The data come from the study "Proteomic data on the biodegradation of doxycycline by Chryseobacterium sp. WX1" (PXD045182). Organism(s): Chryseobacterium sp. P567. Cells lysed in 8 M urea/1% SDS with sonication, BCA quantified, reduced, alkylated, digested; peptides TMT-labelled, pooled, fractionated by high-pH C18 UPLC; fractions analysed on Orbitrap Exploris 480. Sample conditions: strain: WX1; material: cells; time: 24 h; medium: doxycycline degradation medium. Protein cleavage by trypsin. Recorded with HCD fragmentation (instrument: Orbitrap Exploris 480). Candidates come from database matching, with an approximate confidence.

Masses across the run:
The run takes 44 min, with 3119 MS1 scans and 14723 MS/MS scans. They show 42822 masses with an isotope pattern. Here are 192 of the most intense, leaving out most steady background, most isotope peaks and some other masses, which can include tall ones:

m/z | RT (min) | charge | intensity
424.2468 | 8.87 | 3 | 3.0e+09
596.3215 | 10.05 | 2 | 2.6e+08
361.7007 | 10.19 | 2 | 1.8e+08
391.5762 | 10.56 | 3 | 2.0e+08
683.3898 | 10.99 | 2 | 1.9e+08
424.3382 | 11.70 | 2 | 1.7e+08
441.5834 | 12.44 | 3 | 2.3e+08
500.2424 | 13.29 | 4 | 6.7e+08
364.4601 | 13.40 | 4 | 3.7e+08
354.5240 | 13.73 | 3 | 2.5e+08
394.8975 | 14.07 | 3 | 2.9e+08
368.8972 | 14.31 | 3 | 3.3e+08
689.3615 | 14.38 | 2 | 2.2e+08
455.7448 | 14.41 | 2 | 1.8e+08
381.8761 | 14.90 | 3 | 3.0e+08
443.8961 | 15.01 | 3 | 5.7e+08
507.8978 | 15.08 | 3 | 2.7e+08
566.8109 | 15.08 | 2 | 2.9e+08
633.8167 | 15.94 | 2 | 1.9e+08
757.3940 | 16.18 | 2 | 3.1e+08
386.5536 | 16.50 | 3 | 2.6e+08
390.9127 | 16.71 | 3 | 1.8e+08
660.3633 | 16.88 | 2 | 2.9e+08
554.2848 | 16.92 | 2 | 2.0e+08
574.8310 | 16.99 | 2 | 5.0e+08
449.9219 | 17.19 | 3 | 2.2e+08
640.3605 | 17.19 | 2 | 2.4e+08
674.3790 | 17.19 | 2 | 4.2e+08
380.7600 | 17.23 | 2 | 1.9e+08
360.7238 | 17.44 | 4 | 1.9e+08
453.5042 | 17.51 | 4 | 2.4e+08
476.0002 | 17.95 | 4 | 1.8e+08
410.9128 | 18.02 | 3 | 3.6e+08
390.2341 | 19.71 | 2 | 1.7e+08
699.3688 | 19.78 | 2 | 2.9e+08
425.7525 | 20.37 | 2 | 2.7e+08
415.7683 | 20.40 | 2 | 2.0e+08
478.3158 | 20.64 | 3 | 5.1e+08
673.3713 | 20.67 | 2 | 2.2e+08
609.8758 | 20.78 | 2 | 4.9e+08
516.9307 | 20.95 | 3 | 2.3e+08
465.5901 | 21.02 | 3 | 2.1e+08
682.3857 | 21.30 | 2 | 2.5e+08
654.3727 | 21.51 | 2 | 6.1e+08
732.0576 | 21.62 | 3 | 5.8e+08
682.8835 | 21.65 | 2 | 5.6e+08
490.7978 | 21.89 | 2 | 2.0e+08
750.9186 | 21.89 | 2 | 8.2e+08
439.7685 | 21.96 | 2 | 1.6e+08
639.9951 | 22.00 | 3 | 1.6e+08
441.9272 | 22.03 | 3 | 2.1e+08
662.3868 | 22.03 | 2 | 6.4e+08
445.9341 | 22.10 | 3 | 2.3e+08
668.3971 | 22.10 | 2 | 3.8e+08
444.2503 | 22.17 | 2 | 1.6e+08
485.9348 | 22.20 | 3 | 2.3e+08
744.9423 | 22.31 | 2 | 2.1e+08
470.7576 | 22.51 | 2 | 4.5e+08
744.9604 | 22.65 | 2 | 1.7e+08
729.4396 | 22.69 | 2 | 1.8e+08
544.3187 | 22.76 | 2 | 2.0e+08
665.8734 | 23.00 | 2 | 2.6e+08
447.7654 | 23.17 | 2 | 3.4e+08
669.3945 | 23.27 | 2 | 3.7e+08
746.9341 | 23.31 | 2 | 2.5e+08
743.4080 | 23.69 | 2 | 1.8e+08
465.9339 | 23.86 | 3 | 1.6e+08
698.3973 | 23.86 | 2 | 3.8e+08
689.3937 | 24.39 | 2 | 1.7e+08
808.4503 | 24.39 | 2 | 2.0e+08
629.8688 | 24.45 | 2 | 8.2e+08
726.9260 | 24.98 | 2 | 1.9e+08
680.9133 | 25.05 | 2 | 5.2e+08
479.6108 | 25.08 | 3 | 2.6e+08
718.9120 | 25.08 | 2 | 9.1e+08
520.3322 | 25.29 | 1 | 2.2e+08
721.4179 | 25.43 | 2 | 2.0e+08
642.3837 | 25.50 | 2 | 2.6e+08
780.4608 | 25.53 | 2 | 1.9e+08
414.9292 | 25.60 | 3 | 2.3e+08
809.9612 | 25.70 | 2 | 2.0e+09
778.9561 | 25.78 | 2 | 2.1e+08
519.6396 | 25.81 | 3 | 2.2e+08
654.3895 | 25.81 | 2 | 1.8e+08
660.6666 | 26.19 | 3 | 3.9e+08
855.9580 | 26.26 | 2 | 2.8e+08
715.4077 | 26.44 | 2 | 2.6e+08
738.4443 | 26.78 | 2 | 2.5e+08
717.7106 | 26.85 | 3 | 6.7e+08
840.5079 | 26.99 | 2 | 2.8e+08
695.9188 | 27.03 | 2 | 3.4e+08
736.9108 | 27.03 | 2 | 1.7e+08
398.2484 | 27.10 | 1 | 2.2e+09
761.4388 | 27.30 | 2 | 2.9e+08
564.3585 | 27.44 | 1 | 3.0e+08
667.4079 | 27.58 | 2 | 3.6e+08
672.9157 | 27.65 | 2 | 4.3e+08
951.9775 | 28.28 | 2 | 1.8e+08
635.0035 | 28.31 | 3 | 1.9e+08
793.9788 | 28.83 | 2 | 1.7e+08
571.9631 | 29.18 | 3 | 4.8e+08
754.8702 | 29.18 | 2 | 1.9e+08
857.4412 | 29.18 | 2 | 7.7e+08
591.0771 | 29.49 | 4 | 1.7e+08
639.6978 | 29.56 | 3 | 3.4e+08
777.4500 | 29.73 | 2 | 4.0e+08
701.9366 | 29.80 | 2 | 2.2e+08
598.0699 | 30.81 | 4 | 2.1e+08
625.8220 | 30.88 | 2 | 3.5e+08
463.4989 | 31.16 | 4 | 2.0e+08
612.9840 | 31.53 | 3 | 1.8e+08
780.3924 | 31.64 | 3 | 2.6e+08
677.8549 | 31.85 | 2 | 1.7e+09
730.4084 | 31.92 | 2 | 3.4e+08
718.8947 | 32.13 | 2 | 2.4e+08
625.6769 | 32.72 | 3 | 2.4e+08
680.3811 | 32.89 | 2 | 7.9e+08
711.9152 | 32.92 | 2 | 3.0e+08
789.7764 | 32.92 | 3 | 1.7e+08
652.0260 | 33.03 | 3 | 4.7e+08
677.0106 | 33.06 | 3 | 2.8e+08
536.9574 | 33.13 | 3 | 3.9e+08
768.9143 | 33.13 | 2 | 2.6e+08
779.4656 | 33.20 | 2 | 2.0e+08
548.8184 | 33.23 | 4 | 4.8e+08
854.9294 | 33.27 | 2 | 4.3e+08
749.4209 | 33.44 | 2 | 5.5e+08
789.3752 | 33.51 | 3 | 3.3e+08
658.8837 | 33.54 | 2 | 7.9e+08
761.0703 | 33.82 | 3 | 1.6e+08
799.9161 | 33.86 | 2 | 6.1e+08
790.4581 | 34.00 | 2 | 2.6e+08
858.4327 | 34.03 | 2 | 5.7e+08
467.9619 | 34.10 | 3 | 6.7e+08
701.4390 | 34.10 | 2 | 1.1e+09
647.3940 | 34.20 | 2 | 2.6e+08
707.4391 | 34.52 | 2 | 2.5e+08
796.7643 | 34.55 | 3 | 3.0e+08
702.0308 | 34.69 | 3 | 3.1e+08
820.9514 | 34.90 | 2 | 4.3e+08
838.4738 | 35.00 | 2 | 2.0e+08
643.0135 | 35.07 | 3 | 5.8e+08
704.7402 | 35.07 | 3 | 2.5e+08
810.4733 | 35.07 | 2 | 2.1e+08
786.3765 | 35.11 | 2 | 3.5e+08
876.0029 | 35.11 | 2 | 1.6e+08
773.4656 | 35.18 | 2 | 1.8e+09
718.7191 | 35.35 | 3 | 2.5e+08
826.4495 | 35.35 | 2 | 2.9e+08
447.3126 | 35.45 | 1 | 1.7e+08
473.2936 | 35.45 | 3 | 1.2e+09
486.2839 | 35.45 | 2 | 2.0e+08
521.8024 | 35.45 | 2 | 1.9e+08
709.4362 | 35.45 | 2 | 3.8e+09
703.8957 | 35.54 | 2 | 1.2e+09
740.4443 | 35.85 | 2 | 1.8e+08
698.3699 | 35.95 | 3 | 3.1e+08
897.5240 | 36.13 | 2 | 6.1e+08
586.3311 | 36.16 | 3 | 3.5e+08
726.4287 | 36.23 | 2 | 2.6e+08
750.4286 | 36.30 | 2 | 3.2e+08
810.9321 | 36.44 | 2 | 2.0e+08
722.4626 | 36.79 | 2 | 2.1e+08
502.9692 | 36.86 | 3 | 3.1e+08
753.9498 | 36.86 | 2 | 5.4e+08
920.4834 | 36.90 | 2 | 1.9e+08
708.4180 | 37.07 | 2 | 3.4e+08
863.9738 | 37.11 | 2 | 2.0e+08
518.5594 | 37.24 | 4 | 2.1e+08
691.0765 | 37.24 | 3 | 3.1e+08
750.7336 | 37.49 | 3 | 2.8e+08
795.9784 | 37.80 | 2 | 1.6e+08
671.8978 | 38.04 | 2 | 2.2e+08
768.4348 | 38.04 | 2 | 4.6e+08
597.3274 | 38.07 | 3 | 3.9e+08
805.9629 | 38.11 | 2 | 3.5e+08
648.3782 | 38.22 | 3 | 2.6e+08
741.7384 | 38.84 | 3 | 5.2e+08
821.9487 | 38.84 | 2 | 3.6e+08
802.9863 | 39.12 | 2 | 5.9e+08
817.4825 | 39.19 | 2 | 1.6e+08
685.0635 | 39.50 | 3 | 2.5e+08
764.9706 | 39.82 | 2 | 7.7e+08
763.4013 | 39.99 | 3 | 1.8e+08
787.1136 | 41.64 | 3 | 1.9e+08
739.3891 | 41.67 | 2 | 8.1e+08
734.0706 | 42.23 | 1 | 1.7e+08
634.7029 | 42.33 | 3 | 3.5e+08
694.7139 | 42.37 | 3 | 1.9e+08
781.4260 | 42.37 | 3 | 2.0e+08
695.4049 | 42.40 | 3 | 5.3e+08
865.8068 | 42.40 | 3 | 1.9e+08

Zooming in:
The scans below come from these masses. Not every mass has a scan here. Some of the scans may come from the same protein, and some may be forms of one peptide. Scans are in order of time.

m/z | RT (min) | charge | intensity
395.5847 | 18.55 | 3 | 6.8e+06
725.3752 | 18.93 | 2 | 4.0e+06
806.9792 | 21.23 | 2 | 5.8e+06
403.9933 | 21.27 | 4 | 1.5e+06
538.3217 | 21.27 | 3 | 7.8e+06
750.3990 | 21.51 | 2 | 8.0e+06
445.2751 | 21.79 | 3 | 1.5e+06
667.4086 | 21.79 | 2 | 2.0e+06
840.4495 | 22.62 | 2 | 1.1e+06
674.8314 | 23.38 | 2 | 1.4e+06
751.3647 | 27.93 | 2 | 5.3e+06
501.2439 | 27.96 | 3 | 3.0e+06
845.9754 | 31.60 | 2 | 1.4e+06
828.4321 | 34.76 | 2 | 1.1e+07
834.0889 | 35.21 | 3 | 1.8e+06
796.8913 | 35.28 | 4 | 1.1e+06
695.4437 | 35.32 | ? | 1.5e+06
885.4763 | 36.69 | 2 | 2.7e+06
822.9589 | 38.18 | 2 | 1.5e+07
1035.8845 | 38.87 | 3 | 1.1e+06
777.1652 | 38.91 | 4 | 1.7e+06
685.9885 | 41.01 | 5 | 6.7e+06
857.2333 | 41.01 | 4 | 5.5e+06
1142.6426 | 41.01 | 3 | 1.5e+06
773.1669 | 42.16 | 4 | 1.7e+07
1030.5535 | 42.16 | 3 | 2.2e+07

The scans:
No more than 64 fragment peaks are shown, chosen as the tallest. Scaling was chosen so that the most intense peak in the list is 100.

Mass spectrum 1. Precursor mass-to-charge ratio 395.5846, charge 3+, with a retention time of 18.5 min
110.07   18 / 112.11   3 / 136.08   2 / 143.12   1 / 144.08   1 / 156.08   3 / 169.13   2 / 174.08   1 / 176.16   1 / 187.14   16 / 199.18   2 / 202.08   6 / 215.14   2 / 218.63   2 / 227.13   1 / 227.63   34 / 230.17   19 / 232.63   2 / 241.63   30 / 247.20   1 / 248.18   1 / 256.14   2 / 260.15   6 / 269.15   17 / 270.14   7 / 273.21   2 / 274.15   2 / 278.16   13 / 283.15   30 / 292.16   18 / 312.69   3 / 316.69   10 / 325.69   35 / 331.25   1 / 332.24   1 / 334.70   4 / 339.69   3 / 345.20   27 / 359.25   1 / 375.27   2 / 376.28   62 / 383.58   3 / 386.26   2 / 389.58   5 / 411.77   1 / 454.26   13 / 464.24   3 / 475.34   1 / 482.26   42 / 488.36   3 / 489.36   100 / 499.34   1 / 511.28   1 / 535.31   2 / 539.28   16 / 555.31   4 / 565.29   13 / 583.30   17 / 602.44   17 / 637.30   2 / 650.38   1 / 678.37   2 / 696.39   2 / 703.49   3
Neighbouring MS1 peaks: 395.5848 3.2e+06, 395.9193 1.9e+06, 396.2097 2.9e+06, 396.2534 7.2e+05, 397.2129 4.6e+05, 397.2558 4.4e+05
Leading candidate: no confident match

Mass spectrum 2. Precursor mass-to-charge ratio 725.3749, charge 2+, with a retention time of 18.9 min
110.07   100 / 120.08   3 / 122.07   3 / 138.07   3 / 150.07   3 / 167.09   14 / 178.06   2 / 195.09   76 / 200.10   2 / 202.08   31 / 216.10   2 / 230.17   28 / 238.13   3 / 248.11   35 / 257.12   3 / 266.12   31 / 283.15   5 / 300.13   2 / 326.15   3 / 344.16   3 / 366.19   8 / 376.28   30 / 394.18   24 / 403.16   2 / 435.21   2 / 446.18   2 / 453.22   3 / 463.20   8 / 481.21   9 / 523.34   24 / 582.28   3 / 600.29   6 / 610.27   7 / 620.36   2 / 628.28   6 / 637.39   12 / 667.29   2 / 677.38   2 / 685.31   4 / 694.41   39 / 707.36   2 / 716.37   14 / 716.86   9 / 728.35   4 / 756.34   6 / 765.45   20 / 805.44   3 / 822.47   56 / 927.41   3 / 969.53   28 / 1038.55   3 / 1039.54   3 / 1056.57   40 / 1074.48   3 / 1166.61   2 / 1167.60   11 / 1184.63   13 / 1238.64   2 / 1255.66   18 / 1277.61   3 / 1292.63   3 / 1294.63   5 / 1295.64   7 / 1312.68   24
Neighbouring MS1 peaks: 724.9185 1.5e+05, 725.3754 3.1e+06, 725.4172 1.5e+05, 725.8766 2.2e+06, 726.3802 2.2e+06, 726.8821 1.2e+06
Leading candidate: HGAQSFGAGNFK[TMT6plex] - firm, 99%
Source protein: 4-hydroxyphenylpyruvate dioxygenase (AOB46_15950, A0A0N0ZX11, Chryseobacterium indologenes)
Interpreted peaks:
110.07   100 imm(H) / 120.08   3 imm(F) / 122.07   3 none / 138.07   3 none / 150.07   3 none / 167.09   14 a2+ / 178.06   2 none / 195.09   76 b2+ / 200.10   2 internal-AQ / 202.08   31 none / 216.10   2 internal-QS / 230.17   28 tag ion / 238.13   3 a3+ / 248.11   35 b3-H2O+ / 257.12   3 internal-GAQ / 266.12   31 b3+ / 283.15   5 none / 300.13   2 none / 326.15   3 none / 344.16   3 internal-GAQS / 366.19   8 a4+ / 376.28   30 y1+ / 394.18   24 b4+ / 403.16   2 none / 435.21   2 none / 446.18   2 none / 453.22   3 a5+ / 463.20   8 b5-H2O+ / 481.21   9 b5+ / 523.34   24 y2+ / 582.28   3 none / 600.29   6 a6+ / 610.27   7 b6-H2O+ / 620.36   2 y3-NH3+ / 628.28   6 b6+ / 637.39   12 y3+ / 667.29   2 b7-H2O+ / 677.38   2 y4-NH3+ / 685.31   4 b7+ / 694.41   39 y4+ / 707.36   2 none / 716.37   14 precursor-H2O++ / 716.86   9 precursor-NH3++ / 728.35   4 a8+ / 756.34   6 b8+ / 765.45   20 y5+ / 805.44   3 y6-NH3+ / 822.47   56 y6+ / 927.41   3 b10+ / 969.53   28 y7+ / 1038.55   3 y8-H2O+ / 1039.54   3 y8-NH3+ / 1056.57   40 y8+ / 1074.48   3 b11+ / 1166.61   2 y9-H2O+ / 1167.60   11 y9-NH3+ / 1184.63   13 y9+ / 1238.64   2 y10-NH3+ / 1255.66   18 y10+ / 1277.61   3 none / 1292.63   3 none / 1294.63   5 none / 1295.64   7 none / 1312.68   24 y11+

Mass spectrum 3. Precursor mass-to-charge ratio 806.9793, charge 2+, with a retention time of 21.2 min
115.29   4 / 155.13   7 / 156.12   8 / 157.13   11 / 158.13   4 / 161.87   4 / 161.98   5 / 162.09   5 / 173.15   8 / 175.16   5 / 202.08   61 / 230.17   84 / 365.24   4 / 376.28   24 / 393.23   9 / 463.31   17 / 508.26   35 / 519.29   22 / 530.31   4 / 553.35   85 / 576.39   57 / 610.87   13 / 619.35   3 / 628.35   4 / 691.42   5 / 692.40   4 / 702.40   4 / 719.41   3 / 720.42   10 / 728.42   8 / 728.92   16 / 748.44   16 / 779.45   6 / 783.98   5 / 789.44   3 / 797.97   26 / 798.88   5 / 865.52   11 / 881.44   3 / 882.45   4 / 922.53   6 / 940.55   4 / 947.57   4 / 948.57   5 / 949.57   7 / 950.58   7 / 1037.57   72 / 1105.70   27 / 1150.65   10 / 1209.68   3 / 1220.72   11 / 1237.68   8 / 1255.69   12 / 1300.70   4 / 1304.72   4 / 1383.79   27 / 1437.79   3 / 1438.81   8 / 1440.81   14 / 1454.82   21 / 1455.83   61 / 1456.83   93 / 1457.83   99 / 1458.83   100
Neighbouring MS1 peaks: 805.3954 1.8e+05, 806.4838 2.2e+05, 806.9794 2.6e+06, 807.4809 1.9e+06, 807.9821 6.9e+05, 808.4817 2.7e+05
Leading candidate: [TMT6plex]-YDK[TMT6plex]GDISK[TMT6plex] - firm, 99%
Source protein: Damage-inducible protein DinB (EU348_10915, A0A411DMR8, Chryseobacterium indologenes)
Interpreted peaks:
115.29   4 none / 155.13   7 none / 156.12   8 none / 157.13   11 none / 158.13   4 none / 161.87   4 none / 161.98   5 none / 162.09   5 none / 173.15   8 none / 175.16   5 none / 202.08   61 none / 230.17   84 tag ion / 365.24   4 a1+ / 376.28   24 y1+ / 393.23   9 b1+ / 463.31   17 y2+ / 508.26   35 b2+ / 519.29   22 b5++ / 530.31   4 internal-DK[TMT6plex]G / 553.35   85 y6++ / 576.39   57 y3+ / 610.87   13 y7++ / 619.35   3 b7++ / 628.35   4 none / 691.42   5 y4+ / 692.40   4 none / 702.40   4 none / 719.41   3 none / 720.42   10 none / 728.42   8 none / 728.92   16 none / 748.44   16 y5+ / 779.45   6 none / 783.98   5 none / 789.44   3 none / 797.97   26 precursor-H2O++ / 798.88   5 none / 865.52   11 b3+ / 881.44   3 none / 882.45   4 none / 922.53   6 b4+ / 940.55   4 none / 947.57   4 none / 948.57   5 none / 949.57   7 none / 950.58   7 none / 1037.57   72 b5+ / 1105.70   27 y6+ / 1150.65   10 b6+ / 1209.68   3 a7+ / 1220.72   11 y7+ / 1237.68   8 b7+ / 1255.69   12 none / 1300.70   4 none / 1304.72   4 none / 1383.79   27 none / 1437.79   3 none / 1438.81   8 none / 1440.81   14 none / 1454.82   21 none / 1455.83   61 none / 1456.83   93 none / 1457.83   99 none / 1458.83   100 none

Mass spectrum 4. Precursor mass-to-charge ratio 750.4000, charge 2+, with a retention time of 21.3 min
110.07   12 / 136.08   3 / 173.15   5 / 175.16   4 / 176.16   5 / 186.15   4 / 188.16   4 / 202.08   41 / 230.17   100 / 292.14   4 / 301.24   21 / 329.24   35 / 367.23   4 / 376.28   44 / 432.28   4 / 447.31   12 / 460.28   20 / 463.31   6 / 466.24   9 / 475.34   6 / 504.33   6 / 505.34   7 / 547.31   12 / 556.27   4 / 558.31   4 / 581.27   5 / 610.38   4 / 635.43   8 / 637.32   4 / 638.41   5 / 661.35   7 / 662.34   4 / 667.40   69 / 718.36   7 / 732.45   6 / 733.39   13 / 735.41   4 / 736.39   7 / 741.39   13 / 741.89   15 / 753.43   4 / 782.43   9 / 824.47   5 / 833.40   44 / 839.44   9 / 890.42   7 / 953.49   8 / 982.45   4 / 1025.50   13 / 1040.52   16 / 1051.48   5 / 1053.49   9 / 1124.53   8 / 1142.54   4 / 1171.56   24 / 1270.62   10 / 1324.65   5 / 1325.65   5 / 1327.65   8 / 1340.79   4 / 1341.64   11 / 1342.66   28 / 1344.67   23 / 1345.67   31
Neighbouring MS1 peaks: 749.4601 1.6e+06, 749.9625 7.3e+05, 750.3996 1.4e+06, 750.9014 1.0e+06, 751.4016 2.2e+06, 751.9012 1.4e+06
Leading candidate: [TMT6plex]-VMSNGN[Deamidated]GYAK[TMT6plex] - firm, 99%
Source protein: 4-hydroxyphenylpyruvate dioxygenase (AOB46_15950, A0A0N0ZX11, Chryseobacterium indologenes)
Interpreted peaks:
110.07   12 none / 136.08   3 imm(Y) / 173.15   5 none / 175.16   4 none / 176.16   5 none / 186.15   4 none / 188.16   4 none / 202.08   41 none / 230.17   100 tag ion / 292.14   4 none / 301.24   21 a1+ / 329.24   35 b1+ / 367.23   4 none / 376.28   44 y1+ / 432.28   4 a2+ / 447.31   12 y2+ / 460.28   20 b2+ / 463.31   6 none / 466.24   9 none / 475.34   6 none / 504.33   6 none / 505.34   7 none / 547.31   12 b3+ / 556.27   4 none / 558.31   4 none / 581.27   5 none / 610.38   4 y3+ / 635.43   8 none / 637.32   4 none / 638.41   5 none / 661.35   7 b4+ / 662.34   4 none / 667.40   69 y4+ / 718.36   7 none / 732.45   6 none / 733.39   13 none / 735.41   4 none / 736.39   7 none / 741.39   13 precursor-H2O++ / 741.89   15 precursor-NH3++ / 753.43   4 none / 782.43   9 y5+ / 824.47   5 none / 833.40   44 b6+ / 839.44   9 y6+ / 890.42   7 b7+ / 953.49   8 y7+ / 982.45   4 none / 1025.50   13 a8+ / 1040.52   16 y8+ / 1051.48   5 none / 1053.49   9 b8+ / 1124.53   8 b9+ / 1142.54   4 none / 1171.56   24 y9+ / 1270.62   10 none / 1324.65   5 none / 1325.65   5 none / 1327.65   8 none / 1340.79   4 none / 1341.64   11 none / 1342.66   28 none / 1344.67   23 none / 1345.67   31 none

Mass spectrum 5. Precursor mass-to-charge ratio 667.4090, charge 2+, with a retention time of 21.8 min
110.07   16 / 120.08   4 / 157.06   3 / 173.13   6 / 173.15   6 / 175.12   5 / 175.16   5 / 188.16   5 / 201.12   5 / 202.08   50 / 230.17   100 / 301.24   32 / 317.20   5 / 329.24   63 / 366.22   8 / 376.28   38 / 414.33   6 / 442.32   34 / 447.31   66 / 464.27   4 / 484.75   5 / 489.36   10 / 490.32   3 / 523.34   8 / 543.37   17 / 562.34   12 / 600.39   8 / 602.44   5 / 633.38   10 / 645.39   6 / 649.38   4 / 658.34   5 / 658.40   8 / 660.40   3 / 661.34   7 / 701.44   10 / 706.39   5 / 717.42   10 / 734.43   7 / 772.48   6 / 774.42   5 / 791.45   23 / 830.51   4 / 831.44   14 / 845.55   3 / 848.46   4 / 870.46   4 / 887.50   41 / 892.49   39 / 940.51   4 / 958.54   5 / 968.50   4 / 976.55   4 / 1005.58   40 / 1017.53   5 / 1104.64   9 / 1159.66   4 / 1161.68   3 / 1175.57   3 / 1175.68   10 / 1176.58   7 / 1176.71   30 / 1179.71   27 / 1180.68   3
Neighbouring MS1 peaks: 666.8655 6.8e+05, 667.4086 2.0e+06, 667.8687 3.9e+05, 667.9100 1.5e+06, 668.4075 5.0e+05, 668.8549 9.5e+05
Leading candidate: [TMT6plex]-VITGTADAK[TMT6plex] - firm, 99%
Source protein: M48 family peptidase (EU348_13420, A0A411DP76, Chryseobacterium indologenes)
Interpreted peaks:
110.07   16 none / 120.08   4 none / 157.06   3 none / 173.13   6 none / 173.15   6 none / 175.12   5 none / 175.16   5 none / 188.16   5 none / 201.12   5 none / 202.08   50 none / 230.17   100 tag ion / 301.24   32 a1+ / 317.20   5 none / 329.24   63 b1+ / 366.22   8 none / 376.28   38 y1+ / 414.33   6 a2+ / 442.32   34 b2+ / 447.31   66 y2+ / 464.27   4 none / 484.75   5 none / 489.36   10 none / 490.32   3 none / 523.34   8 none / 543.37   17 b3+ / 562.34   12 y3+ / 600.39   8 b4+ / 602.44   5 none / 633.38   10 y4+ / 645.39   6 none / 649.38   4 none / 658.34   5 none / 658.40   8 precursor-H2O++ / 660.40   3 none / 661.34   7 none / 701.44   10 b5+ / 706.39   5 none / 717.42   10 none / 734.43   7 y5+ / 772.48   6 b6+ / 774.42   5 y6-NH3+ / 791.45   23 y6+ / 830.51   4 none / 831.44   14 none / 845.55   3 none / 848.46   4 none / 870.46   4 none / 887.50   41 b7+ / 892.49   39 y7+ / 940.51   4 none / 958.54   5 b8+ / 968.50   4 none / 976.55   4 none / 1005.58   40 y8+ / 1017.53   5 none / 1104.64   9 none / 1159.66   4 none / 1161.68   3 none / 1175.57   3 none / 1175.68   10 none / 1176.58   7 none / 1176.71   30 none / 1179.71   27 none / 1180.68   3 none

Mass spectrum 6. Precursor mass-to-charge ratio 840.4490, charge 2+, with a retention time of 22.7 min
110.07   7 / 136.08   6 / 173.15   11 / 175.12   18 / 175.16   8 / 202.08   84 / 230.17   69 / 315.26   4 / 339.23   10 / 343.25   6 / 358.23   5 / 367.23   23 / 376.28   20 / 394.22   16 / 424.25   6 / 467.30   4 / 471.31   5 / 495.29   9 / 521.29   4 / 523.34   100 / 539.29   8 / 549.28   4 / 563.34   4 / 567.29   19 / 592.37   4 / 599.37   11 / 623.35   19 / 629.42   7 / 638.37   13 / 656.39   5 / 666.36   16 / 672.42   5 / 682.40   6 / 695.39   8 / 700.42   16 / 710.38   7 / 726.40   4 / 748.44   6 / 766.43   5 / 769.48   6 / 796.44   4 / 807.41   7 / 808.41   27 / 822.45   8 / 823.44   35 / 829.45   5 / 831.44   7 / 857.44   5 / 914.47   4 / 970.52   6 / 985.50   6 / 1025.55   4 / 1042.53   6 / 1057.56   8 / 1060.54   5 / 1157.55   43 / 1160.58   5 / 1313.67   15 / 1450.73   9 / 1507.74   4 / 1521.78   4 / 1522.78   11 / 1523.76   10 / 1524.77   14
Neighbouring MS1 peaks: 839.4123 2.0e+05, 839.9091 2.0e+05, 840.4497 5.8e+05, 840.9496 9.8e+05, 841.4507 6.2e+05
Relative to scan 2, the neutral mass is about 230.15 Da heavier. The peaks in common include that scan's y1+ and y2+. Moved by the same mass: that scan's b10+ to 1157.55.
Leading candidate: [TMT6plex]-HGAQSFGAGN[Deamidated]FK[TMT6plex] - firm, 99%
Source protein: 4-hydroxyphenylpyruvate dioxygenase (AOB46_15950, A0A0N0ZX11, Chryseobacterium indologenes)
Interpreted peaks:
110.07   7 imm(H) / 136.08   6 none / 173.15   11 none / 175.12   18 none / 175.16   8 none / 202.08   84 none / 230.17   69 tag ion / 315.26   4 none / 339.23   10 a1+ / 343.25   6 none / 358.23   5 none / 367.23   23 b1+ / 376.28   20 y1+ / 394.22   16 none / 424.25   6 b2+ / 467.30   4 a3+ / 471.31   5 none / 495.29   9 b3+ / 521.29   4 none / 523.34   100 y2+ / 539.29   8 none / 549.28   4 none / 563.34   4 none / 567.29   19 none / 592.37   4 none / 599.37   11 none / 623.35   19 b4+ / 629.42   7 none / 638.37   13 y3+ / 656.39   5 none / 666.36   16 none / 672.42   5 none / 682.40   6 none / 695.39   8 y4+ / 700.42   16 none / 710.38   7 b5+ / 726.40   4 none / 748.44   6 none / 766.43   5 y5+ / 769.48   6 none / 796.44   4 none / 807.41   7 none / 808.41   27 none / 822.45   8 none / 823.44   35 none / 829.45   5 a6+ / 831.44   7 precursor-H2O++ / 857.44   5 b6+ / 914.47   4 b7+ / 970.52   6 y7+ / 985.50   6 b8+ / 1025.55   4 none / 1042.53   6 b9+ / 1057.56   8 y8+ / 1060.54   5 none / 1157.55   43 b10+ / 1160.58   5 none / 1313.67   15 y11+ / 1450.73   9 none / 1507.74   4 none / 1521.78   4 none / 1522.78   11 none / 1523.76   10 none / 1524.77   14 none

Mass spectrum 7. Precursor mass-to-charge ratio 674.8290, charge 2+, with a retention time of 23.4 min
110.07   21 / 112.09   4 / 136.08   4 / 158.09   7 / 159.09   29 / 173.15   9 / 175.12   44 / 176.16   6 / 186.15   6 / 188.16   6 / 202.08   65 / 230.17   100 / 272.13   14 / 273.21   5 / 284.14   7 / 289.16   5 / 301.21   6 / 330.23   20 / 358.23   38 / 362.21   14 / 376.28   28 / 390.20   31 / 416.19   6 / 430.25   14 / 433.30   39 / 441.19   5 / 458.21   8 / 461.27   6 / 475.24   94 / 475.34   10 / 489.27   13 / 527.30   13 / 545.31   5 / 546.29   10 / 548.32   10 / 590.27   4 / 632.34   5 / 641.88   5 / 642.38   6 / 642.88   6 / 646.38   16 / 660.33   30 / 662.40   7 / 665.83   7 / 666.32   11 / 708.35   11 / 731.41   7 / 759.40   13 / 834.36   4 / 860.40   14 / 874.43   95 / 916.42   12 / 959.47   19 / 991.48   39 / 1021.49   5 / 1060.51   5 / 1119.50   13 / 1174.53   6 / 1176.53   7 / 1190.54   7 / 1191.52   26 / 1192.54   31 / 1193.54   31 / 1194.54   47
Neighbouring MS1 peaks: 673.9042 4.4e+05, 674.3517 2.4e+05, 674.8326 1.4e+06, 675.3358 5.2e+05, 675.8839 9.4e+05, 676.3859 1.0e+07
Leading candidate: [TMT6plex]-C[Carbamidomethyl]VGNVDWNR - good, 90%
Source protein: 4-hydroxyphenylpyruvate dioxygenase (AOB46_15950, A0A0N0ZX11, Chryseobacterium indologenes)
Interpreted peaks:
110.07   21 none / 112.09   4 imm(R-NH3) / 136.08   4 none / 158.09   7 y1-NH3+ / 159.09   29 imm(W) / 173.15   9 none / 175.12   44 y1+ / 176.16   6 none / 186.15   6 none / 188.16   6 none / 202.08   65 none / 230.17   100 tag ion / 272.13   14 y2-NH3+ / 273.21   5 none / 284.14   7 none / 289.16   5 y2+ / 301.21   6 none / 330.23   20 none / 358.23   38 none / 362.21   14 a1+ / 376.28   28 none / 390.20   31 b1+ / 416.19   6 none / 430.25   14 none / 433.30   39 none / 441.19   5 none / 458.21   8 y3-NH3+ / 461.27   6 a2+ / 475.24   94 y3+ / 475.34   10 none / 489.27   13 b2+ / 527.30   13 none / 545.31   5 none / 546.29   10 b3+ / 548.32   10 none / 590.27   4 y4+ / 632.34   5 a4+ / 641.88   5 none / 642.38   6 none / 642.88   6 none / 646.38   16 none / 660.33   30 b4+ / 662.40   7 none / 665.83   7 precursor-H2O++ / 666.32   11 precursor-NH3++ / 708.35   11 none / 731.41   7 a5+ / 759.40   13 b5+ / 834.36   4 none / 860.40   14 y7+ / 874.43   95 b6+ / 916.42   12 none / 959.47   19 y8+ / 991.48   39 none / 1021.49   5 none / 1060.51   5 b7+ / 1119.50   13 none / 1174.53   6 none / 1176.53   7 none / 1190.54   7 none / 1191.52   26 none / 1192.54   31 none / 1193.54   31 none / 1194.54   47 none

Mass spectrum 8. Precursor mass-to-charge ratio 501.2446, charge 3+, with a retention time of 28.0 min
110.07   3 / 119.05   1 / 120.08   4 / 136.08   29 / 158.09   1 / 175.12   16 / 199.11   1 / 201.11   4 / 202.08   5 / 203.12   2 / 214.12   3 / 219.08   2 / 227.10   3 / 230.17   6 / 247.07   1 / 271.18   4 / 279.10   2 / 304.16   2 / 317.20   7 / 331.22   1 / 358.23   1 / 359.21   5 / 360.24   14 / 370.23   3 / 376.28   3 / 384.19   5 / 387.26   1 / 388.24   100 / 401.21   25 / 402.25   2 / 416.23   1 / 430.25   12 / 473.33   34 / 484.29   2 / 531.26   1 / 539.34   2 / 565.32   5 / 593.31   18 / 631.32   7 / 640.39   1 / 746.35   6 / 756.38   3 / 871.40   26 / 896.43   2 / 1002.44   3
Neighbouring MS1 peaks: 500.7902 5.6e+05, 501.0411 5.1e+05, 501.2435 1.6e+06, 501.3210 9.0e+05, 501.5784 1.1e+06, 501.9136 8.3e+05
Leading candidate: [TMT6plex]-EAYYDMVPER - firm, 99%
Source protein: 4-hydroxyphenylpyruvate dioxygenase (AOB46_15950, A0A0N0ZX11, Chryseobacterium indologenes)
Interpreted peaks:
110.07   3 none / 119.05   1 none / 120.08   4 none / 136.08   29 imm(Y) / 158.09   1 y1-NH3+ / 175.12   16 y1+ / 199.11   1 internal-PE-CO / 201.11   4 y3++ / 202.08   5 none / 203.12   2 none / 214.12   3 none / 219.08   2 internal-DM-CO / 227.10   3 internal-PE / 230.17   6 tag ion / 247.07   1 internal-DM / 271.18   4 none / 279.10   2 internal-YD / 304.16   2 y2+ / 317.20   7 none / 331.22   1 a1+ / 358.23   1 none / 359.21   5 b1+ / 360.24   14 none / 370.23   3 none / 376.28   3 none / 384.19   5 y3-NH3+ / 387.26   1 none / 388.24   100 none / 401.21   25 y3+ / 402.25   2 a2+ / 416.23   1 none / 430.25   12 b2+ / 473.33   34 none / 484.29   2 none / 531.26   1 none / 539.34   2 none / 565.32   5 a3+ / 593.31   18 b3+ / 631.32   7 y5+ / 640.39   1 none / 746.35   6 y6+ / 756.38   3 b4+ / 871.40   26 b5+ / 896.43   2 none / 1002.44   3 b6+

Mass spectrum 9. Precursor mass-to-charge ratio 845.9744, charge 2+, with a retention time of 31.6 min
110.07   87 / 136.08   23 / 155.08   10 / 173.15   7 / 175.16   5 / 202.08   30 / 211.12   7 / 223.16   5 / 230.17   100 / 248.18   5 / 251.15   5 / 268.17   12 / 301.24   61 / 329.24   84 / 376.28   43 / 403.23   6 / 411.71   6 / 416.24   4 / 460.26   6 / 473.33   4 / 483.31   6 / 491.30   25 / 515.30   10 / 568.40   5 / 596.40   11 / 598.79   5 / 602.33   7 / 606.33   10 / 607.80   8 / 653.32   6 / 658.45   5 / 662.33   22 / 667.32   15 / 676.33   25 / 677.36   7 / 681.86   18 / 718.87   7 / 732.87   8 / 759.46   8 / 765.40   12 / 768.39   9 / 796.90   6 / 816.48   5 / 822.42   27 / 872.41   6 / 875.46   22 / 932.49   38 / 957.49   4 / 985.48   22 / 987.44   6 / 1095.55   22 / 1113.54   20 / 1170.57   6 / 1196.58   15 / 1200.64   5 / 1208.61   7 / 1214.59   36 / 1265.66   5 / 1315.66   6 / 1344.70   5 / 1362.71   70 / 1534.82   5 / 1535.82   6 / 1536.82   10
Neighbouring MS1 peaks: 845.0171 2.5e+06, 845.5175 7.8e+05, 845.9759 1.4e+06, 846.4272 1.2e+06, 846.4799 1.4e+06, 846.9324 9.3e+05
Leading candidate: [TMT6plex]-VPGLYGPTADDK[TMT6plex] - firm, 99%
Source protein: Damage-inducible protein DinB (EU348_10915, A0A411DMR8, Chryseobacterium indologenes)
Interpreted peaks:
110.07   87 none / 136.08   23 imm(Y) / 155.08   10 internal-PG / 173.15   7 none / 175.16   5 none / 202.08   30 none / 211.12   7 none / 223.16   5 none / 230.17   100 tag ion / 248.18   5 none / 251.15   5 none / 268.17   12 internal-PGL / 301.24   61 a1+ / 329.24   84 b1+ / 376.28   43 y1+ / 403.23   6 none / 411.71   6 none / 416.24   4 none / 460.26   6 none / 473.33   4 none / 483.31   6 b3+ / 491.30   25 y2+ / 515.30   10 none / 568.40   5 a4+ / 596.40   11 b4+ / 598.79   5 none / 602.33   7 none / 606.33   10 y3+ / 607.80   8 none / 653.32   6 none / 658.45   5 none / 662.33   22 none / 667.32   15 none / 676.33   25 none / 677.36   7 y4+ / 681.86   18 y11++ / 718.87   7 none / 732.87   8 none / 759.46   8 b5+ / 765.40   12 none / 768.39   9 none / 796.90   6 none / 816.48   5 b6+ / 822.42   27 none / 872.41   6 none / 875.46   22 y6+ / 932.49   38 y7+ / 957.49   4 none / 985.48   22 none / 987.44   6 none / 1095.55   22 y8+ / 1113.54   20 none / 1170.57   6 none / 1196.58   15 none / 1200.64   5 b10+ / 1208.61   7 none / 1214.59   36 none / 1265.66   5 y10+ / 1315.66   6 b11+ / 1344.70   5 y11-H2O+ / 1362.71   70 y11+ / 1534.82   5 none / 1535.82   6 none / 1536.82   10 none

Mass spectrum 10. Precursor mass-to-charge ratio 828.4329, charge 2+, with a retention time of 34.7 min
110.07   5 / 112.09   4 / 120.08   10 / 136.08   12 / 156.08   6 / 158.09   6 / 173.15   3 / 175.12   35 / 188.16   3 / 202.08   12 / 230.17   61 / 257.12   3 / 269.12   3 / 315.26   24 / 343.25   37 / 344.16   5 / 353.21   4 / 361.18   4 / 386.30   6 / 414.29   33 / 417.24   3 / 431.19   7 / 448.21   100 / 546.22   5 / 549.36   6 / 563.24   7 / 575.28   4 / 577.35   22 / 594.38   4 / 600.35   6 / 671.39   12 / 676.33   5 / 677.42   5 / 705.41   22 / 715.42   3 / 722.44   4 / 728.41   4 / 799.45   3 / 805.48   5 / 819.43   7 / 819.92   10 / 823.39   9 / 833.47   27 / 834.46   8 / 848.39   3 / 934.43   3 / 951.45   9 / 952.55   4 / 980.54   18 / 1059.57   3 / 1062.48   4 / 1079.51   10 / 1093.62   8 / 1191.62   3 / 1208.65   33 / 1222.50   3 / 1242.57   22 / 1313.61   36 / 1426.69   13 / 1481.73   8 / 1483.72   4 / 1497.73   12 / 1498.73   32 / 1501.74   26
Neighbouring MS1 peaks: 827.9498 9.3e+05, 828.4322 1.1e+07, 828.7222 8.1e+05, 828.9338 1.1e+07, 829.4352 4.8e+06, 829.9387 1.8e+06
Leading candidate: [TMT6plex]-LAYQQFLDSGER - firm, 99%
Source protein: Patatin (EU348_21350, A0A411DT57, Chryseobacterium indologenes)
Interpreted peaks:
110.07   5 none / 112.09   4 imm(R-NH3) / 120.08   10 imm(F) / 136.08   12 imm(Y) / 156.08   6 none / 158.09   6 y1-NH3+ / 173.15   3 none / 175.12   35 y1+ / 188.16   3 none / 202.08   12 none / 230.17   61 tag ion / 257.12   3 internal-QQ / 269.12   3 none / 315.26   24 a1+ / 343.25   37 b1+ / 344.16   5 y3-NH3+ / 353.21   4 none / 361.18   4 y3+ / 386.30   6 a2+ / 414.29   33 b2+ / 417.24   3 none / 431.19   7 y4-NH3+ / 448.21   100 y4+ / 546.22   5 y5-NH3+ / 549.36   6 a3+ / 563.24   7 y5+ / 575.28   4 none / 577.35   22 b3+ / 594.38   4 none / 600.35   6 none / 671.39   12 none / 676.33   5 y6+ / 677.42   5 a4+ / 705.41   22 b4+ / 715.42   3 none / 722.44   4 none / 728.41   4 none / 799.45   3 none / 805.48   5 a5+ / 819.43   7 precursor-H2O++ / 819.92   10 precursor-NH3++ / 823.39   9 y7+ / 833.47   27 b5+ / 834.46   8 none / 848.39   3 none / 934.43   3 y8-NH3+ / 951.45   9 y8+ / 952.55   4 none / 980.54   18 b6+ / 1059.57   3 none / 1062.48   4 y9-NH3+ / 1079.51   10 y9+ / 1093.62   8 b7+ / 1191.62   3 b8-NH3+ / 1208.65   33 b8+ / 1222.50   3 none / 1242.57   22 y10+ / 1313.61   36 y11+ / 1426.69   13 none / 1481.73   8 none / 1483.72   4 none / 1497.73   12 none / 1498.73   32 none / 1501.74   26 none

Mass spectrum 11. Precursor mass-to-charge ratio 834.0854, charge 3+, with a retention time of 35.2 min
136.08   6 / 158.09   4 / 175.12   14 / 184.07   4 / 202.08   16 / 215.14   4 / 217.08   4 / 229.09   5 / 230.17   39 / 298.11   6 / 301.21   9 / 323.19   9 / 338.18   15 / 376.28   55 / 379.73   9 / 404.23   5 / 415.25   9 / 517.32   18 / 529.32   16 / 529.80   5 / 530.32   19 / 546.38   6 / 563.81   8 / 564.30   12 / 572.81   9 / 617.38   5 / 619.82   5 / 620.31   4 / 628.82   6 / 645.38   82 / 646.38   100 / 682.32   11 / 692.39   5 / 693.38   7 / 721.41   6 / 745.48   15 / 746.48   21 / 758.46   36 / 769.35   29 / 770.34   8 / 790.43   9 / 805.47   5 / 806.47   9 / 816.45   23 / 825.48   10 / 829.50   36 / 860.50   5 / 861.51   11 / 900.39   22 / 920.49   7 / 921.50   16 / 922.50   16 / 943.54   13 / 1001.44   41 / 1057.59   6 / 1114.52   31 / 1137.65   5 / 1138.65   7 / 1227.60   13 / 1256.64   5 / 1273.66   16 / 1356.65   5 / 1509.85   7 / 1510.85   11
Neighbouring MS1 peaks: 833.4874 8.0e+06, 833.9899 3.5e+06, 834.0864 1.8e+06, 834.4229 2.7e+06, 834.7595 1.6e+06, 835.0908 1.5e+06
Leading candidate: [TMT6plex]-SSLQLANNSEILTMSSQEYR - good, 90%
Source protein: M48 family peptidase (EU348_13420, A0A411DP76, Chryseobacterium indologenes)
Interpreted peaks:
136.08   6 imm(Y) / 158.09   4 y1-NH3+ / 175.12   14 y1+ / 184.07   4 none / 202.08   16 none / 215.14   4 internal-LT / 217.08   4 internal-SE / 229.09   5 internal-NN / 230.17   39 tag ion / 298.11   6 none / 301.21   9 none / 323.19   9 none / 338.18   15 y2+ / 376.28   55 none / 379.73   9 none / 404.23   5 b2+ / 415.25   9 none / 517.32   18 b3+ / 529.32   16 none / 529.80   5 none / 530.32   19 none / 546.38   6 none / 563.81   8 none / 564.30   12 none / 572.81   9 none / 617.38   5 a4+ / 619.82   5 none / 620.31   4 none / 628.82   6 none / 645.38   82 b4+ / 646.38   100 none / 682.32   11 y5+ / 692.39   5 none / 693.38   7 none / 721.41   6 none / 745.48   15 none / 746.48   21 none / 758.46   36 b5+ / 769.35   29 y6+ / 770.34   8 none / 790.43   9 none / 805.47   5 none / 806.47   9 none / 816.45   23 none / 825.48   10 none / 829.50   36 b6+ / 860.50   5 none / 861.51   11 none / 900.39   22 y7+ / 920.49   7 none / 921.50   16 none / 922.50   16 none / 943.54   13 b7+ / 1001.44   41 y8+ / 1057.59   6 b8+ / 1114.52   31 y9+ / 1137.65   5 none / 1138.65   7 none / 1227.60   13 y10+ / 1256.64   5 b10-NH3+ / 1273.66   16 b10+ / 1356.65   5 y11+ / 1509.85   7 none / 1510.85   11 none

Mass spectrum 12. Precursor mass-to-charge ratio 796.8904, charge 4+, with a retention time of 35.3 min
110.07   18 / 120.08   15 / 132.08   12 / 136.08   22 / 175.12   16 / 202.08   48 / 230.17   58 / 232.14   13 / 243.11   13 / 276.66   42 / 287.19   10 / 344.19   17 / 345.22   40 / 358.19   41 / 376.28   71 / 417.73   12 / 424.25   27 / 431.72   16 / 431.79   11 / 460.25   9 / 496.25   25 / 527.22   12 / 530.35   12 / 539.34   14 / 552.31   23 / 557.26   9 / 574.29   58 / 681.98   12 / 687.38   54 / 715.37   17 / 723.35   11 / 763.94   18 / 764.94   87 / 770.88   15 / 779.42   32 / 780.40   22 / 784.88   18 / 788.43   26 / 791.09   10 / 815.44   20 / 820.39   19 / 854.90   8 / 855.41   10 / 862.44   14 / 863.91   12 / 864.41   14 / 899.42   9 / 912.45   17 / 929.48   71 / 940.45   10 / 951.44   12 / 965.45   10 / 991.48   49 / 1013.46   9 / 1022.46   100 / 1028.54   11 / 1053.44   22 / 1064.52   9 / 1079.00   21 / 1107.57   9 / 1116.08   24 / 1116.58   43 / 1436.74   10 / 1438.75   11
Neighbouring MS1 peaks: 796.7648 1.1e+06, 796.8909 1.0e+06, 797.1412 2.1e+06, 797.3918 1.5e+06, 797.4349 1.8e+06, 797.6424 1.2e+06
Leading candidate: [TMT6plex]-GHQYFEPTQGGHASAMDLVNQINDLGR - firm, 99%
Source protein: Methylenetetrahydrofolate reductase (metF, A0A4U8VTI1, Chryseobacterium indologenes)
Interpreted peaks:
110.07   18 imm(H) / 120.08   15 imm(F) / 132.08   12 none / 136.08   22 imm(Y) / 175.12   16 y1+ / 202.08   48 none / 230.17   58 tag ion / 232.14   13 y2+ / 243.11   13 internal-NQ / 276.66   42 b3++ / 287.19   10 b1+ / 344.19   17 y6++ / 345.22   40 y3+ / 358.19   41 b4++ / 376.28   71 none / 417.73   12 none / 424.25   27 b2+ / 431.72   16 b5++ / 431.79   11 none / 460.25   9 y4+ / 496.25   25 b6++ / 527.22   12 none / 530.35   12 none / 539.34   14 none / 552.31   23 b3+ / 557.26   9 y5-NH3+ / 574.29   58 y5+ / 681.98   12 b17+++ / 687.38   54 y6+ / 715.37   17 b4+ / 723.35   11 none / 763.94   18 none / 764.94   87 none / 770.88   15 none / 779.42   32 none / 780.40   22 none / 784.88   18 b12++ / 788.43   26 none / 791.09   10 none / 815.44   20 y7+ / 820.39   19 b13++ / 854.90   8 b14-H2O++ / 855.41   10 b14-H2O++ isotope / 862.44   14 b5+ / 863.91   12 b14++ / 864.41   14 b14++ isotope / 899.42   9 b15++ / 912.45   17 y8-NH3+ / 929.48   71 y8+ / 940.45   10 none / 951.44   12 none / 965.45   10 none / 991.48   49 b6+ / 1013.46   9 b17-H2O++ / 1022.46   100 b17++ / 1028.54   11 y9+ / 1053.44   22 none / 1064.52   9 none / 1079.00   21 b18++ / 1107.57   9 none / 1116.08   24 none / 1116.58   43 none / 1436.74   10 none / 1438.75   11 none

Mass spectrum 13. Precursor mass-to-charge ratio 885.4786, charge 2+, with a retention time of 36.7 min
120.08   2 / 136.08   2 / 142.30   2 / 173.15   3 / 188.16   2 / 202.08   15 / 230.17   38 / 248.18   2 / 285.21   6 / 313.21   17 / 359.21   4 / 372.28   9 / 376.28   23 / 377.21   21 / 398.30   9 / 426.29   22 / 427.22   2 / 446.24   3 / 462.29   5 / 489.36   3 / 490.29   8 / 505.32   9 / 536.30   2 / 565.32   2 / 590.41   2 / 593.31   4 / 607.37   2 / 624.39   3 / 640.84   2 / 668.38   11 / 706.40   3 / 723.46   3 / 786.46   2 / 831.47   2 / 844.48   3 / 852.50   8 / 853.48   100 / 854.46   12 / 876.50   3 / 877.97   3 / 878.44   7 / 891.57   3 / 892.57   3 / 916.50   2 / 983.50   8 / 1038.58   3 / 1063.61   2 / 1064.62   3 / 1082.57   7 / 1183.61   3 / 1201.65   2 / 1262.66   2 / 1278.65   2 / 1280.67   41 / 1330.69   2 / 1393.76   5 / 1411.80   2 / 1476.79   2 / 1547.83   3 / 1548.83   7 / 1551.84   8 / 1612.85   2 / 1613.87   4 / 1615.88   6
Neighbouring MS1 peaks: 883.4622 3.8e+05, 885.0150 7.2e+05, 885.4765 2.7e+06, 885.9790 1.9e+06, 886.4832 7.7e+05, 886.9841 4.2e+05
Leading candidate: [TMT6plex]-M[Oxidation]IPTVEWYEK[TMT6plex] - firm, 99%
Source protein: 4-hydroxyphenylpyruvate dioxygenase (AOB46_15950, A0A0N0ZX11, Chryseobacterium indologenes)
Interpreted peaks:
120.08   2 none / 136.08   2 imm(Y) / 142.30   2 none / 173.15   3 none / 188.16   2 none / 202.08   15 none / 230.17   38 tag ion / 248.18   2 none / 285.21   6 none / 313.21   17 none / 359.21   4 none / 372.28   9 none / 376.28   23 y1+ / 377.21   21 b1+ / 398.30   9 none / 426.29   22 b2-CH4SO+ / 427.22   2 internal-PTVE / 446.24   3 none / 462.29   5 a2+ / 489.36   3 none / 490.29   8 b2+ / 505.32   9 y2+ / 536.30   2 none / 565.32   2 none / 590.41   2 none / 593.31   4 none / 607.37   2 none / 624.39   3 b4-CH4SO+ / 640.84   2 y8++ / 668.38   11 y3+ / 706.40   3 none / 723.46   3 b5-CH4SO+ / 786.46   2 none / 831.47   2 none / 844.48   3 none / 852.50   8 b6-CH4SO+ / 853.48   100 precursor-CH4SO++ / 854.46   12 y4+ / 876.50   3 none / 877.97   3 none / 878.44   7 none / 891.57   3 none / 892.57   3 none / 916.50   2 b6+ / 983.50   8 y5+ / 1038.58   3 b7-CH4SO+ / 1063.61   2 none / 1064.62   3 none / 1082.57   7 y6+ / 1183.61   3 y7+ / 1201.65   2 b8-CH4SO+ / 1262.66   2 y8-H2O+ / 1278.65   2 none / 1280.67   41 y8+ / 1330.69   2 b9-CH4SO+ / 1393.76   5 y9+ / 1411.80   2 none / 1476.79   2 none / 1547.83   3 none / 1548.83   7 none / 1551.84   8 none / 1612.85   2 none / 1613.87   4 none / 1615.88   6 none

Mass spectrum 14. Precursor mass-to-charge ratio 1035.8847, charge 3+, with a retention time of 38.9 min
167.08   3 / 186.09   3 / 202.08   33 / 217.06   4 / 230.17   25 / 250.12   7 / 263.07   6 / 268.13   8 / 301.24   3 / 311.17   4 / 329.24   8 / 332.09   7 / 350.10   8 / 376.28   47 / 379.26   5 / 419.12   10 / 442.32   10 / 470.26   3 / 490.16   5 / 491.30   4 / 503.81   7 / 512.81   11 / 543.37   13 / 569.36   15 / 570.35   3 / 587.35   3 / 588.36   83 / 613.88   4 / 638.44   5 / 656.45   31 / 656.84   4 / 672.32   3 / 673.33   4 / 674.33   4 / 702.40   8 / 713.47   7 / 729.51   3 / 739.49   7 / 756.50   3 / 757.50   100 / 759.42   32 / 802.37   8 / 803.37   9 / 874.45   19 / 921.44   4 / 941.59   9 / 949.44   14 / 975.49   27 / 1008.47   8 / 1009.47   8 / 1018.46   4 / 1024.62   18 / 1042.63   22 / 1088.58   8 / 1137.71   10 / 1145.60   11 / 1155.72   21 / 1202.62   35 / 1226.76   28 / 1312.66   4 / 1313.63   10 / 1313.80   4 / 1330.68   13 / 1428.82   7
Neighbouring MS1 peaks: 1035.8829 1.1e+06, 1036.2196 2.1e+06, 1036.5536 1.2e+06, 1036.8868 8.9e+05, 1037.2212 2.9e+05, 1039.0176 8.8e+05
Leading candidate: [TMT6plex]-VITLTPSTIASDM[Oxidation]SIQGGLTDGNPDK[TMT6plex] - firm, 99%
Source protein: 3-ketoacyl-ACP reductase (EG352_20690, A0AAD0YZP6, Chryseobacterium indologenes)
Interpreted peaks:
167.08   3 none / 186.09   3 internal-QG / 202.08   33 none / 217.06   4 none / 230.17   25 tag ion / 250.12   7 none / 263.07   6 internal-DM[Oxidation] / 268.13   8 none / 301.24   3 a1+ / 311.17   4 none / 329.24   8 b1+ / 332.09   7 internal-SDM[Oxidation]-H2O / 350.10   8 internal-SDM[Oxidation] / 376.28   47 y1+ / 379.26   5 none / 419.12   10 none / 442.32   10 b2+ / 470.26   3 internal-PSTIA / 490.16   5 none / 491.30   4 y2+ / 503.81   7 none / 512.81   11 none / 543.37   13 b3+ / 569.36   15 none / 570.35   3 y3-H2O+ / 587.35   3 none / 588.36   83 y3+ / 613.88   4 none / 638.44   5 b4-H2O+ / 656.45   31 b4+ / 656.84   4 y11-H2O++ / 672.32   3 none / 673.33   4 none / 674.33   4 none / 702.40   8 y4+ / 713.47   7 none / 729.51   3 a5+ / 739.49   7 b5-H2O+ / 756.50   3 none / 757.50   100 b5+ / 759.42   32 y5+ / 802.37   8 none / 803.37   9 none / 874.45   19 y6+ / 921.44   4 none / 941.59   9 b7+ / 949.44   14 none / 975.49   27 y7+ / 1008.47   8 none / 1009.47   8 none / 1018.46   4 none / 1024.62   18 b8-H2O+ / 1042.63   22 b8+ / 1088.58   8 y8+ / 1137.71   10 b9-H2O+ / 1145.60   11 y9+ / 1155.72   21 b9+ / 1202.62   35 y10+ / 1226.76   28 b10+ / 1312.66   4 none / 1313.63   10 none / 1313.80   4 b11+ / 1330.68   13 y11+ / 1428.82   7 b12+

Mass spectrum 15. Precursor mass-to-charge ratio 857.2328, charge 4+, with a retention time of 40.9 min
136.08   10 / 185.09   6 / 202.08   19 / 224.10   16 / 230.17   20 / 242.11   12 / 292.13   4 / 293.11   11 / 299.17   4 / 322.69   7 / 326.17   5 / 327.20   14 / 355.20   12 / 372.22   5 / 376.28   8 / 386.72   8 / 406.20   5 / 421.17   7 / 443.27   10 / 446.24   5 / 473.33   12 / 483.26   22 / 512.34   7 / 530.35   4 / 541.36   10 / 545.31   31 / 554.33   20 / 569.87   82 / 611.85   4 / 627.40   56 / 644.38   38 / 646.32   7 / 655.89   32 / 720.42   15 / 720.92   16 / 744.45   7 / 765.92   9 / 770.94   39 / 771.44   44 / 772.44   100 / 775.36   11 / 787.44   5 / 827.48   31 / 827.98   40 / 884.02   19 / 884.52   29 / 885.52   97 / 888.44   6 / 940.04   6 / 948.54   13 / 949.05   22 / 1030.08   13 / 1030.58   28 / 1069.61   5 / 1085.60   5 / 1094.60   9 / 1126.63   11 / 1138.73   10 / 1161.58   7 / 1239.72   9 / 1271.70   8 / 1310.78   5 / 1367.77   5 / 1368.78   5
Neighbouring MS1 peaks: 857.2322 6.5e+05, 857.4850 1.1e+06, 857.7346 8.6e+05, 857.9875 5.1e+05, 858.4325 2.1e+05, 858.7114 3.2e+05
Leading candidate: [TMT6plex]-ESVVQLPSGLQYEIITEGDGPK[TMT6plex]PGPK[TMT6plex] - firm, 99%
Source protein: Peptidyl-prolyl cis-trans isomerase (EU348_14730, A0A411DPS7, Chryseobacterium indologenes)
Interpreted peaks:
136.08   10 imm(Y) / 185.09   6 internal-PS / 202.08   19 none / 224.10   16 internal-PSG-H2O / 230.17   20 tag ion / 242.11   12 internal-PSG / 292.13   4 internal-QY / 293.11   11 internal-YE / 299.17   4 internal-GLQ / 322.69   7 none / 326.17   5 none / 327.20   14 internal-VVQ / 355.20   12 internal-LPSG / 372.22   5 none / 376.28   8 y1+ / 386.72   8 none / 406.20   5 internal-YEI / 421.17   7 internal-QYE / 443.27   10 none / 446.24   5 b2+ / 473.33   12 y2+ / 483.26   22 internal-PSGLQ / 512.34   7 y3-H2O+ / 530.35   4 y3+ / 541.36   10 y6++ / 545.31   31 b3+ / 554.33   20 none / 569.87   82 y7++ / 611.85   4 none / 627.40   56 y4+ / 644.38   38 b4+ / 646.32   7 internal-PSGLQY / 655.89   32 y9++ / 720.42   15 y10++ / 720.92   16 y10++ isotope / 744.45   7 a5+ / 765.92   9 none / 770.94   39 y11++ / 771.44   44 y11++ isotope / 772.44   100 b5+ / 775.36   11 none / 787.44   5 none / 827.48   31 y12++ / 827.98   40 y12++ isotope / 884.02   19 y13++ / 884.52   29 y13++ isotope / 885.52   97 b6+ / 888.44   6 none / 940.04   6 y14-NH3++ / 948.54   13 y14++ / 949.05   22 y14++ isotope / 1030.08   13 y15++ / 1030.58   28 y15++ isotope / 1069.61   5 b8+ / 1085.60   5 y16-NH3++ / 1094.60   9 none / 1126.63   11 b9+ / 1138.73   10 y7+ / 1161.58   7 none / 1239.72   9 b10+ / 1271.70   8 none / 1310.78   5 y9+ / 1367.77   5 b11+ / 1368.78   5 b11+ isotope

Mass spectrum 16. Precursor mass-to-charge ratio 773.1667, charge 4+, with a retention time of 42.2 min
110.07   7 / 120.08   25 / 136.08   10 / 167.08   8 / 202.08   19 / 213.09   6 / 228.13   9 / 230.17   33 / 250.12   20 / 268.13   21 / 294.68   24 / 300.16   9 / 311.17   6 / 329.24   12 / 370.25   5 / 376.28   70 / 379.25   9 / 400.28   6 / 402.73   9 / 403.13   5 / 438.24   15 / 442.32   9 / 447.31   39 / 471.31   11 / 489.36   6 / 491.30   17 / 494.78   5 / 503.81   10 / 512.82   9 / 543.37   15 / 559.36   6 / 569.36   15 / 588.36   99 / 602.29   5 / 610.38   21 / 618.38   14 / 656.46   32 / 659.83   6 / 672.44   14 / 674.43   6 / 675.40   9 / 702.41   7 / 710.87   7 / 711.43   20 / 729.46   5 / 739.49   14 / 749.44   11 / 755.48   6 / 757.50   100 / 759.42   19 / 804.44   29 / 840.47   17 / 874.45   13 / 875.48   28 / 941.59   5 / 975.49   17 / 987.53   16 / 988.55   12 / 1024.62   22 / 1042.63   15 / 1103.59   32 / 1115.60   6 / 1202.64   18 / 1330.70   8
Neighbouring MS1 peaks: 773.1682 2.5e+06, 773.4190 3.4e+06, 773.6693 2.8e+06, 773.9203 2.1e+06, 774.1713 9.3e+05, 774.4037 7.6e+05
Relative to scan 14, this peptide measures about 15.99 Da lighter. The peaks in common include scan 14's b8+, y1+, y2+, y3+, y4+, y5+, y6+ and y7+.
Leading candidate: [TMT6plex]-VITLTPSTIASDMSIQGGLTDGNPDK[TMT6plex] - firm, 99%
Source protein: 3-ketoacyl-ACP reductase (EG352_20690, A0AAD0YZP6, Chryseobacterium indologenes)
Interpreted peaks:
110.07   7 none / 120.08   25 none / 136.08   10 none / 167.08   8 none / 202.08   19 none / 213.09   6 internal-PD / 228.13   9 internal-GGL / 230.17   33 tag ion / 250.12   20 none / 268.13   21 none / 294.68   24 y3++ / 300.16   9 none / 311.17   6 none / 329.24   12 b1+ / 370.25   5 none / 376.28   70 y1+ / 379.25   9 none / 400.28   6 none / 402.73   9 none / 403.13   5 none / 438.24   15 none / 442.32   9 b2+ / 447.31   39 none / 471.31   11 none / 489.36   6 none / 491.30   17 y2+ / 494.78   5 none / 503.81   10 none / 512.82   9 none / 543.37   15 b3+ / 559.36   6 none / 569.36   15 none / 588.36   99 y3+ / 602.29   5 none / 610.38   21 none / 618.38   14 none / 656.46   32 b4+ / 659.83   6 none / 672.44   14 none / 674.43   6 none / 675.40   9 none / 702.41   7 y4+ / 710.87   7 none / 711.43   20 none / 729.46   5 none / 739.49   14 b5-H2O+ / 749.44   11 none / 755.48   6 none / 757.50   100 b5+ / 759.42   19 y5+ / 804.44   29 none / 840.47   17 none / 874.45   13 y6+ / 875.48   28 none / 941.59   5 b7+ / 975.49   17 y7+ / 987.53   16 none / 988.55   12 none / 1024.62   22 b8-H2O+ / 1042.63   15 b8+ / 1103.59   32 none / 1115.60   6 none / 1202.64   18 none / 1330.70   8 none

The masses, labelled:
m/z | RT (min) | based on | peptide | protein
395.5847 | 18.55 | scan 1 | unlabelled | -
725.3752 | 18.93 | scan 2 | HGAQSFGAGNFK[TMT6plex] | 4-hydroxyphenylpyruvate dioxygenase (A0A0N0ZX11)
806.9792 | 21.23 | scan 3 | [TMT6plex]-YDK[TMT6plex]GDISK[TMT6plex] | Damage-inducible protein DinB (A0A411DMR8)
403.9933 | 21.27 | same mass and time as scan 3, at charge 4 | [TMT6plex]-YDK[TMT6plex]GDISK[TMT6plex] | Damage-inducible protein DinB (A0A411DMR8)
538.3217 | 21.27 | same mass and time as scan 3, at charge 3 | [TMT6plex]-YDK[TMT6plex]GDISK[TMT6plex] | Damage-inducible protein DinB (A0A411DMR8)
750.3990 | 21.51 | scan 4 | [TMT6plex]-VMSNGN[Deamidated]GYAK[TMT6plex] | 4-hydroxyphenylpyruvate dioxygenase (A0A0N0ZX11)
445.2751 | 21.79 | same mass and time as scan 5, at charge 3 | [TMT6plex]-VITGTADAK[TMT6plex] | M48 family peptidase (A0A411DP76)
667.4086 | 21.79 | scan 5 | [TMT6plex]-VITGTADAK[TMT6plex] | M48 family peptidase (A0A411DP76)
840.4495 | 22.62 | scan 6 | [TMT6plex]-HGAQSFGAGN[Deamidated]FK[TMT6plex] | 4-hydroxyphenylpyruvate dioxygenase (A0A0N0ZX11)
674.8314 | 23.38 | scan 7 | [TMT6plex]-C[Carbamidomethyl]VGNVDWNR | 4-hydroxyphenylpyruvate dioxygenase (A0A0N0ZX11)
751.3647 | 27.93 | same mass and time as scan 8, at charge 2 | [TMT6plex]-EAYYDMVPER | 4-hydroxyphenylpyruvate dioxygenase (A0A0N0ZX11)
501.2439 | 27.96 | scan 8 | [TMT6plex]-EAYYDMVPER | 4-hydroxyphenylpyruvate dioxygenase (A0A0N0ZX11)
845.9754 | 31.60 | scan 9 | [TMT6plex]-VPGLYGPTADDK[TMT6plex] | Damage-inducible protein DinB (A0A411DMR8)
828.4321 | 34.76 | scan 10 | [TMT6plex]-LAYQQFLDSGER | Patatin (A0A411DT57)
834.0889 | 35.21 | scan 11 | [TMT6plex]-SSLQLANNSEILTMSSQEYR | M48 family peptidase (A0A411DP76)
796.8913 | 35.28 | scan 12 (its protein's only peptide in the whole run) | [TMT6plex]-GHQYFEPTQGGHASAMDLVNQINDLGR | metF (rests on one peptide)
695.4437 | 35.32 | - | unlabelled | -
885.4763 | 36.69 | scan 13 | [TMT6plex]-M[Oxidation]IPTVEWYEK[TMT6plex] | 4-hydroxyphenylpyruvate dioxygenase (A0A0N0ZX11)
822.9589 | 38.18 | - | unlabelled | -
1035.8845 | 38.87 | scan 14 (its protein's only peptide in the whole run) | [TMT6plex]-VITLTPSTIASDM[Oxidation]SIQGGLTDGNPDK[TMT6plex] | 3-ketoacyl-ACP reductase (A0AAD0YZP6) (rests on one peptide)
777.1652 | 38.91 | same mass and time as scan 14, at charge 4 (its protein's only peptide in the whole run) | [TMT6plex]-VITLTPSTIASDM[Oxidation]SIQGGLTDGNPDK[TMT6plex] | 3-ketoacyl-ACP reductase (A0AAD0YZP6) (rests on one peptide)
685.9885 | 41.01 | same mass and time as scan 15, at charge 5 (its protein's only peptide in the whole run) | [TMT6plex]-ESVVQLPSGLQYEIITEGDGPK[TMT6plex]PGPK[TMT6plex] | Peptidyl-prolyl cis-trans isomerase (A0A411DPS7) (rests on one peptide)
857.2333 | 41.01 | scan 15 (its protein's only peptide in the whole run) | [TMT6plex]-ESVVQLPSGLQYEIITEGDGPK[TMT6plex]PGPK[TMT6plex] | Peptidyl-prolyl cis-trans isomerase (A0A411DPS7) (rests on one peptide)
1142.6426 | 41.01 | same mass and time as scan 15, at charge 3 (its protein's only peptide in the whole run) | [TMT6plex]-ESVVQLPSGLQYEIITEGDGPK[TMT6plex]PGPK[TMT6plex] | Peptidyl-prolyl cis-trans isomerase (A0A411DPS7) (rests on one peptide)
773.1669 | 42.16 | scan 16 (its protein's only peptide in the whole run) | [TMT6plex]-VITLTPSTIASDMSIQGGLTDGNPDK[TMT6plex] | 3-ketoacyl-ACP reductase (A0AAD0YZP6) (rests on one peptide)
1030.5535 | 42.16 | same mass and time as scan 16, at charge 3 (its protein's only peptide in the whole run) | [TMT6plex]-VITLTPSTIASDMSIQGGLTDGNPDK[TMT6plex] | 3-ketoacyl-ACP reductase (A0AAD0YZP6) (rests on one peptide)

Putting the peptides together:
- Scans 2, 4, 6, 7, 8 and 13: 5 peptides of 4-hydroxyphenylpyruvate dioxygenase (AOB46_15950, A0A0N0ZX11, Chryseobacterium indologenes). These scans cover residues 182-200, 226-235, 292-301 and 349-360 of its 376 residues.
- Scans 3 and 9: 2 peptides of Damage-inducible protein DinB (EU348_10915, A0A411DMR8, Chryseobacterium indologenes). These scans cover residues 70-77 and 153-164 of its 165 residues.
- Scans 5 and 11: 2 peptides of M48 family peptidase (EU348_13420, A0A411DP76, Chryseobacterium indologenes). These scans cover residues 28-47 and 55-63 of its 268 residues.